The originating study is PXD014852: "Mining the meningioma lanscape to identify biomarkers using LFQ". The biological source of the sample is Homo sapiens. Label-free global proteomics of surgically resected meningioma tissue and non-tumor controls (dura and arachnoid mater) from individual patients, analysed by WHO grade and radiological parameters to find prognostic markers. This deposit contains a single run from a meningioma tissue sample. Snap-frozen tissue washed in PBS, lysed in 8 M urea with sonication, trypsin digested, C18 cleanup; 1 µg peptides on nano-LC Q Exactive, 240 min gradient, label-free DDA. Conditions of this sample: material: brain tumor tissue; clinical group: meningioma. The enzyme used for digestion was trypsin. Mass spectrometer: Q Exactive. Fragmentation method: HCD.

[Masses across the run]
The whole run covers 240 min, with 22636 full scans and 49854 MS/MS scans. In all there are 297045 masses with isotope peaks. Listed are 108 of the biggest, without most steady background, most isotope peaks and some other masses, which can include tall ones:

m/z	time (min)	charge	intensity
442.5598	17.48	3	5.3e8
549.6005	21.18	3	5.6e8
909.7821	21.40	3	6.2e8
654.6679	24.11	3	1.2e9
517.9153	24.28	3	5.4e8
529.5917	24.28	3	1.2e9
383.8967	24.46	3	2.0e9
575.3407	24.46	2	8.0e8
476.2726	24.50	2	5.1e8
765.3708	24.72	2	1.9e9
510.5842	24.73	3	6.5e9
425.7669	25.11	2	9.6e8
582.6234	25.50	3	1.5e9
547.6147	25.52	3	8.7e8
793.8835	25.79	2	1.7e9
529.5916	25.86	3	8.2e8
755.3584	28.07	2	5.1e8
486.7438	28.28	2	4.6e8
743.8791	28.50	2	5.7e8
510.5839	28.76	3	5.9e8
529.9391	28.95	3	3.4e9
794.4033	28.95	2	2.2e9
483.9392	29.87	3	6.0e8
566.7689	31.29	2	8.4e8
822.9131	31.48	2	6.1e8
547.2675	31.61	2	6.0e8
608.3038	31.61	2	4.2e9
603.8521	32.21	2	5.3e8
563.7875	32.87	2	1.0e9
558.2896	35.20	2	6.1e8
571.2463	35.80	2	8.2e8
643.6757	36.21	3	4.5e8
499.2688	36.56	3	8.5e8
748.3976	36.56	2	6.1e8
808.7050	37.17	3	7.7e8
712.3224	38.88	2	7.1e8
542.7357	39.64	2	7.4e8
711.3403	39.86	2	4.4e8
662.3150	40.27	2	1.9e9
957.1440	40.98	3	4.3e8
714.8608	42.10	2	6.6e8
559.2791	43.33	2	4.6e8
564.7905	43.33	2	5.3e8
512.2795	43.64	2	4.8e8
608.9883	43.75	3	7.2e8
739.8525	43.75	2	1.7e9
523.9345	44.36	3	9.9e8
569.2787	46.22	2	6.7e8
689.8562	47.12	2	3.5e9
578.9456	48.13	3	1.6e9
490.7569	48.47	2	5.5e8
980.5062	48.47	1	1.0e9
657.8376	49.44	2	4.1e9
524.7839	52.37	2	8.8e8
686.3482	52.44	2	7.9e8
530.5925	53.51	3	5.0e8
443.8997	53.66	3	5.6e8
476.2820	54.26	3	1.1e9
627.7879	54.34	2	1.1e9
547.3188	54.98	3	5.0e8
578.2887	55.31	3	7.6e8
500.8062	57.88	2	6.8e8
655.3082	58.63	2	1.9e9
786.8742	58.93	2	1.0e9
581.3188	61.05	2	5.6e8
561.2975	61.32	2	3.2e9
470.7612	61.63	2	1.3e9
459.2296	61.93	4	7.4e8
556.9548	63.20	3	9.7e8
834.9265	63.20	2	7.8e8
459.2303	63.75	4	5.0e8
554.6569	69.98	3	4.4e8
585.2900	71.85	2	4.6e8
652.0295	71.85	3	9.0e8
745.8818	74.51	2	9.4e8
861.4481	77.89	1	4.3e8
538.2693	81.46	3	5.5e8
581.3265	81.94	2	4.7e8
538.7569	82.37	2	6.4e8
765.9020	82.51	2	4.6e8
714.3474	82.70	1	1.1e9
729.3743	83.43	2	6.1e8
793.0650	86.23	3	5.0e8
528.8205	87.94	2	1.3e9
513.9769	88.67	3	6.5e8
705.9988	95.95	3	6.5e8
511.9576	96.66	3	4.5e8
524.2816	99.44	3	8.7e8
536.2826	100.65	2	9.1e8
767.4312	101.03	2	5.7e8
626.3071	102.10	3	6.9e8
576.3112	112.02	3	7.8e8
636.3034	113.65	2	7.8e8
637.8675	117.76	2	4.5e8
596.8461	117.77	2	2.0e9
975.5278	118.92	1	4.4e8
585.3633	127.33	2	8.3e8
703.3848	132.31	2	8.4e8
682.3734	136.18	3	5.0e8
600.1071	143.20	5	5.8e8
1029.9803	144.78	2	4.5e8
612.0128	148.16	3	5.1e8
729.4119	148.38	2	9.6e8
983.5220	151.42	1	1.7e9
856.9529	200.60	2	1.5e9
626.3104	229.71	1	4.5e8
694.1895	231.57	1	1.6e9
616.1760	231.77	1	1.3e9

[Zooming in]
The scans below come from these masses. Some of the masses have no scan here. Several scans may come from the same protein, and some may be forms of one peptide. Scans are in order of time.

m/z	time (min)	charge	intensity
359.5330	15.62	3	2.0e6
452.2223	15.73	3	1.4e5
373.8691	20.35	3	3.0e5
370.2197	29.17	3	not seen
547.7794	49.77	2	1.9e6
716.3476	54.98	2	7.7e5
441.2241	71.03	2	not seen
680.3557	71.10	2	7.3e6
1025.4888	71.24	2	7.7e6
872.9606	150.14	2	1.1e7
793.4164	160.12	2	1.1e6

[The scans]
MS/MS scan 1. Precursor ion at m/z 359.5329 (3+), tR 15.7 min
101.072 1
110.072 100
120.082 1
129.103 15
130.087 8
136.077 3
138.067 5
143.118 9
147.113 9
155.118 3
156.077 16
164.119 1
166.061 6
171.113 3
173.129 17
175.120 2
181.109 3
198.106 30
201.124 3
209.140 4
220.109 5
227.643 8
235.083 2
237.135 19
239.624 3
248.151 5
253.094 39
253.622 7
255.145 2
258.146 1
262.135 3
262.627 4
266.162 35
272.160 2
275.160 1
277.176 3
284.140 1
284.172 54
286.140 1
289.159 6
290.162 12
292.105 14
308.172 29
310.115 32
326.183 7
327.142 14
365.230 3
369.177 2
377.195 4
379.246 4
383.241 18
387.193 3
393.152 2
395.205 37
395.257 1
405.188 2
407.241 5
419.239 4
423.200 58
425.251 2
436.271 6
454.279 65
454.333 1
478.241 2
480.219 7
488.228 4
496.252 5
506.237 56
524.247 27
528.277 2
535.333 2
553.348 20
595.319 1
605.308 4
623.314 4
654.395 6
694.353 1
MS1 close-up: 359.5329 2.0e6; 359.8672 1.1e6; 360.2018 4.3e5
Peptide: HDGITVAVHK 99%
Fragment ions: 147.113 is y1, 284.172 is y2, 383.241 is y3, 454.279 is y4, 227.643 is y4++, 553.348 is y5, 277.176 is y5++, 654.395 is y6, 253.094 is b2, 310.115 is b3, 423.200 is b4, 524.247 is b5, 262.627 is b5++, 623.314 is b6, 694.353 is b7, 129.103 is y1-H2O, 130.087 is y1-NH3, 266.162 is y2-H2O, 365.230 is y3-H2O, 436.271 is y4-H2O, 235.083 is b2-H2O, 292.105 is b3-H2O, 405.188 is b4-H2O, 506.237 is b5-H2O, 253.622 is b5-H2O++, 605.308 is b6-H2O, 395.205 is a4, 496.252 is a5, 595.319 is a6, 143.118 is internal GI-CO, 171.113 is internal GI, 173.129 is internal TV-CO, 201.124 is internal TV, 209.140 is internal VH-CO, 237.135 is internal VH, 272.160 is internal GIT, 286.140 is internal DGI, 308.172 is internal AVH, 407.241 is internal VAVH, 110.072 is immonium H

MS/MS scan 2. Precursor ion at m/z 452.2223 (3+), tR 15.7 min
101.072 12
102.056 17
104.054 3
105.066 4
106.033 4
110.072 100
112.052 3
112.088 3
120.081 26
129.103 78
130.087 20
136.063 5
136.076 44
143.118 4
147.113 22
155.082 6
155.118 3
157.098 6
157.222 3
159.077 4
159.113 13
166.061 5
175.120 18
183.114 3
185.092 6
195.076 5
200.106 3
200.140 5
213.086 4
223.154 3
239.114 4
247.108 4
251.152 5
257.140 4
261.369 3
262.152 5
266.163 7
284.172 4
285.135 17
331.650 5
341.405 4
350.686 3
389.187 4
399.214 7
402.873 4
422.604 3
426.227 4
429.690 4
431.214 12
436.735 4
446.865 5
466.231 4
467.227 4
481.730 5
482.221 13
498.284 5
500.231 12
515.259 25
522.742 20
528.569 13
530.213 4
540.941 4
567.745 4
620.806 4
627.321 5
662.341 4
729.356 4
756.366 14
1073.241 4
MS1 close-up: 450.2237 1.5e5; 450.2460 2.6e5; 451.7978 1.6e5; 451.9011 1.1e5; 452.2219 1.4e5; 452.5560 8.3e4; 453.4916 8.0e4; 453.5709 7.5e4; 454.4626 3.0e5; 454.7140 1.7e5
Peptide: HFNTVEEVHSR 99%
Fragment ions: 175.120 is y1, 262.152 is y2, 399.214 is y3, 200.106 is y3++, 498.284 is y4, 627.321 is y5, 756.366 is y6, 285.135 is b2, 500.231 is b4, 482.221 is b4-H2O, 257.140 is a2, 102.056 is immonium E, 110.072 is immonium H, 112.088 is immonium R-NH3, 120.081 is immonium F

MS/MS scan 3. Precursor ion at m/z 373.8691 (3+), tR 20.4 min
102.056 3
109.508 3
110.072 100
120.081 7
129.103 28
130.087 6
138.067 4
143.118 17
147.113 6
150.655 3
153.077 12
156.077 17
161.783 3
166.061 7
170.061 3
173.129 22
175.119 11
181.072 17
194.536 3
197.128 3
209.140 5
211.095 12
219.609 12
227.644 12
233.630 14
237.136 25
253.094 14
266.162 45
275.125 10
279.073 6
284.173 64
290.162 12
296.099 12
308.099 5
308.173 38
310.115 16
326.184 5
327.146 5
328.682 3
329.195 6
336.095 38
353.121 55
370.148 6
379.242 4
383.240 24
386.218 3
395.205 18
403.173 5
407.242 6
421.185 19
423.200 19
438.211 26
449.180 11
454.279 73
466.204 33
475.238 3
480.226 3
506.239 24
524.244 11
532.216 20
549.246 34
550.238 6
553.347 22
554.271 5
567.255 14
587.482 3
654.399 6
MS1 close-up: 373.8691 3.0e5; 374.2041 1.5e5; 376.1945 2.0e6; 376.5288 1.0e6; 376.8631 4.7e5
Against scan 1, the neutral mass is about 43.01 Da heavier. Shared peaks include scan 1's y1, y2, y3, y4, y4++, y5 and y6. Moved by the same mass: that scan's b2 to 296.099, b3 to 353.121, b4 to 466.204, b5 to 567.255.
Peptide: (carb)-HDGITVAVHK 85%
Fragment ions: 147.113 is y1, 284.173 is y2, 383.240 is y3, 454.279 is y4, 227.644 is y4++, 553.347 is y5, 654.399 is y6, 181.072 is b1, 296.099 is b2, 353.121 is b3, 466.204 is b4, 567.255 is b5, 129.103 is y1-H2O, 130.087 is y1-NH3, 266.162 is y2-H2O, 549.246 is b5-H2O, 275.125 is b5-H2O++, 153.077 is a1, 438.211 is a4, 209.140 is internal VH-CO, 237.136 is internal VH, 308.173 is internal AVH, 407.242 is internal VAVH, 110.072 is immonium H

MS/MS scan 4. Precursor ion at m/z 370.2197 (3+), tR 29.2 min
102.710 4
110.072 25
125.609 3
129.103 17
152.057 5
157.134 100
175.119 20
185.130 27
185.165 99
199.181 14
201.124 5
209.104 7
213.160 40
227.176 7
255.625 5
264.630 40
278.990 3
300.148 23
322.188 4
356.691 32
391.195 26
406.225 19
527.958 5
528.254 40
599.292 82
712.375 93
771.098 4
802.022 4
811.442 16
Peptide: ALIVLAHSER 99%
Fragment ions: 175.119 is y1, 391.195 is y3, 528.254 is y4, 264.630 is y4++, 599.292 is y5, 300.148 is y5++, 712.375 is y6, 356.691 is y6++, 811.442 is y7, 406.225 is y7++, 185.130 is b2, 255.625 is y4-H2O++, 157.134 is a2, 185.165 is internal IV-CO, 199.181 is internal LI-CO, 209.104 is internal AH, 213.160 is internal IV, 227.176 is internal LI, 322.188 is internal LAH, 110.072 is immonium H

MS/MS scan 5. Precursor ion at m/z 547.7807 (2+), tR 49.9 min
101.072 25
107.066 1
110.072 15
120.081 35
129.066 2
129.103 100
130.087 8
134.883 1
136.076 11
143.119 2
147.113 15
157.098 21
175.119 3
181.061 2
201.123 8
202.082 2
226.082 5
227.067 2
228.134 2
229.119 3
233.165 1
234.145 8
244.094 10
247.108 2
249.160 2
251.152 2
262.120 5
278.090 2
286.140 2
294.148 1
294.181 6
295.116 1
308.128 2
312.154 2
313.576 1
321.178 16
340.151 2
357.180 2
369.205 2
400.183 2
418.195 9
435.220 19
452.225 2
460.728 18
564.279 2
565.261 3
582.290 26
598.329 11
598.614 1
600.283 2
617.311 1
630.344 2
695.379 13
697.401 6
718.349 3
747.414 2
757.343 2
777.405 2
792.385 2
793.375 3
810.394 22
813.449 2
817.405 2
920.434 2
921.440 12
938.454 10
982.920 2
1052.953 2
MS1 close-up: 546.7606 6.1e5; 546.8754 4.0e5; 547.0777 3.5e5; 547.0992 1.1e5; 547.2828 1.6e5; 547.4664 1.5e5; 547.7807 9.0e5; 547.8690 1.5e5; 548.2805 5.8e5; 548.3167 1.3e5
Peptide: GVQDLFNSSK 99%
Fragment ions: 147.113 is y1, 234.145 is y2, 321.178 is y3, 435.220 is y4, 582.290 is y5, 695.379 is y6, 810.394 is y7, 938.454 is y8, 157.098 is b2, 400.183 is b4, 130.087 is y1-NH3, 418.195 is y4-NH3, 564.279 is y5-H2O, 565.261 is y5-NH3, 792.385 is y7-H2O, 793.375 is y7-NH3, 921.440 is y8-NH3, 460.728 is y8-H2O++, 129.103 is a2, 201.123 is internal DL-CO, 202.082 is internal NS, 228.134 is internal VQ, 229.119 is internal DL, 244.094 is internal QD, 262.120 is internal FN, 357.180 is internal QDL, 101.072 is immonium Q, 120.081 is immonium F

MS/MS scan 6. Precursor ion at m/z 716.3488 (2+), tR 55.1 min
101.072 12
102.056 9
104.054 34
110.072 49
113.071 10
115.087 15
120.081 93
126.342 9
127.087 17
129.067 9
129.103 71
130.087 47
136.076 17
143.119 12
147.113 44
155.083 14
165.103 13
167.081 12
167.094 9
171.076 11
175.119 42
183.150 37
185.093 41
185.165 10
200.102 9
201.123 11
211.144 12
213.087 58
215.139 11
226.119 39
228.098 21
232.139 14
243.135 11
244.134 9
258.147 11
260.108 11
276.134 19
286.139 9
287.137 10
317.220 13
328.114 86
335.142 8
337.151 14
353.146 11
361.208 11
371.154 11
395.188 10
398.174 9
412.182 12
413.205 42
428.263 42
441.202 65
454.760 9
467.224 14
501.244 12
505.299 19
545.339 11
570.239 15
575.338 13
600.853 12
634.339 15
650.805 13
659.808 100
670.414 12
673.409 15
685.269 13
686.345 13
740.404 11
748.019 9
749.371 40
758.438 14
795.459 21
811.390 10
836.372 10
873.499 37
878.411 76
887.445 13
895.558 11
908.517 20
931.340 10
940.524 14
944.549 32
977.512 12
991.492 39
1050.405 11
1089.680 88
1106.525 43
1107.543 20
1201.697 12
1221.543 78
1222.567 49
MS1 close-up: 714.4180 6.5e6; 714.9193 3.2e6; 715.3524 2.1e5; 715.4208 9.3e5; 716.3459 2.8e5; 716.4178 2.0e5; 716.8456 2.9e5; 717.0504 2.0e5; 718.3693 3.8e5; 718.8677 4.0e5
Peptide: LPDDIEDESTGLK 99%
Fragment ions: 147.113 is y1, 317.220 is y3, 505.299 is y5, 634.339 is y6, 749.371 is y7, 878.411 is y8, 991.492 is y9, 1106.525 is y10, 1221.543 is y11, 659.808 is y12++, 211.144 is b2, 441.202 is b4, 129.103 is y1-H2O, 130.087 is y1-NH3, 650.805 is y12-H2O++, 183.150 is a2, 413.205 is a4, 328.114 is internal PDD, 570.239 is internal PDDIE, 685.269 is internal PDDIED, 102.056 is immonium E

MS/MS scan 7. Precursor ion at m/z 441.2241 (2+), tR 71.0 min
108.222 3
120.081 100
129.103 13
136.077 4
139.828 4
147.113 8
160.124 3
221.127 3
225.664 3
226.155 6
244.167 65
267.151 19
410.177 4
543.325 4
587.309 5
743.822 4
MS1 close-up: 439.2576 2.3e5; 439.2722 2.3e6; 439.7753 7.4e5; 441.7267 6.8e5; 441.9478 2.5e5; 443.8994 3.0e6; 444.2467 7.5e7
Peptide: FFDLDPK 98%
Fragment ions: 147.113 is y1, 244.167 is y2, 587.309 is y5, 410.177 is b3, 129.103 is y1-H2O, 226.155 is y2-H2O, 267.151 is a2, 120.081 is immonium F

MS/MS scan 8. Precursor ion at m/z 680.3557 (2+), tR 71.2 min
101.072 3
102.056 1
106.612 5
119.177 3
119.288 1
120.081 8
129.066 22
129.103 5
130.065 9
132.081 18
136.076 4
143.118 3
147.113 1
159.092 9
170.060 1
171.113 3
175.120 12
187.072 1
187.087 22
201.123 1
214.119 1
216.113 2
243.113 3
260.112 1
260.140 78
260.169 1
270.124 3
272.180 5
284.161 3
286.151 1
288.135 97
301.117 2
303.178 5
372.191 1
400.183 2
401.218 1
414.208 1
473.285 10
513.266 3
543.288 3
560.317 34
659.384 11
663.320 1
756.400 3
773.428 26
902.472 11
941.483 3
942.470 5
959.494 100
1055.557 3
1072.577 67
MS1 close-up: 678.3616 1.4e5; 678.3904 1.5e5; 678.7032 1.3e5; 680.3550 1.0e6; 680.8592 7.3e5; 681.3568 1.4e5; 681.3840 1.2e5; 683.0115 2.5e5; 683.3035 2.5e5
Peptide: TWIGENVSGLQR 99%
Fragment ions: 175.120 is y1, 303.178 is y2, 473.285 is y4, 560.317 is y5, 659.384 is y6, 773.428 is y7, 902.472 is y8, 959.494 is y9, 1072.577 is y10, 288.135 is b2, 401.218 is b3, 286.151 is y2-NH3, 543.288 is y5-NH3, 756.400 is y7-NH3, 941.483 is y9-H2O, 942.470 is y9-NH3, 1055.557 is y10-NH3, 270.124 is b2-H2O, 260.140 is a2, 143.118 is internal IG-CO, 171.113 is internal IG, 187.072 is internal GE, 214.119 is internal NV, 301.117 is internal GEN, 400.183 is internal GENV, 101.072 is immonium Q, 102.056 is immonium E, 159.092 is immonium W

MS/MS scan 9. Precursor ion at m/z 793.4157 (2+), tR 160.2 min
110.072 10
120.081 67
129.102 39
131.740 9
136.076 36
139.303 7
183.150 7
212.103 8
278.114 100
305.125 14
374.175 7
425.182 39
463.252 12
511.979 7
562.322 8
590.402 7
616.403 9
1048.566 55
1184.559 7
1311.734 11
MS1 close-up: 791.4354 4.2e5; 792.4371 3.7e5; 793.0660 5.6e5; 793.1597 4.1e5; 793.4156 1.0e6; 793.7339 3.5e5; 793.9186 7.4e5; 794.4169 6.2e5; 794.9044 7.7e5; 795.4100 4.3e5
Peptide: YNFLPEFLVSTQK 90%
Fragment ions: 463.252 is y4, 562.322 is y5, 1048.566 is y9, 278.114 is b2, 425.182 is b3, 129.102 is y1-H2O, 374.175 is internal PEF, 120.081 is immonium F, 136.076 is immonium Y

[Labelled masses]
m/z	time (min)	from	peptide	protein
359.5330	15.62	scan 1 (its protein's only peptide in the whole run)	HDGITVAVHK	LAMTOR5 (rests on one peptide)
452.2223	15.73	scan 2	HFNTVEEVHSR	SERPINB1
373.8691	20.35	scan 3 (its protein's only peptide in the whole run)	(carb)-HDGITVAVHK	LAMTOR5 (rests on one peptide)
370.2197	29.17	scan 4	ALIVLAHSER	NQO1
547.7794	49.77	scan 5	GVQDLFNSSK	SERPINB1
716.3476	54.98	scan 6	LPDDIEDESTGLK	SERPINB1
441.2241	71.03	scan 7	FFDLDPK	FERMT3
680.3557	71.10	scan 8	TWIGENVSGLQR	COTL1
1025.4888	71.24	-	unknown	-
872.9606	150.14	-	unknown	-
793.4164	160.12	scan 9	YNFLPEFLVSTQK	SERPINB1

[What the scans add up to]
- Scans 2, 5, 6 and 9: 4 peptides of Leukocyte elastase inhibitor (SERPINB1, P30740). These scans cover residues 59-69, 98-110, 232-244 and 292-301 of its 379 residues.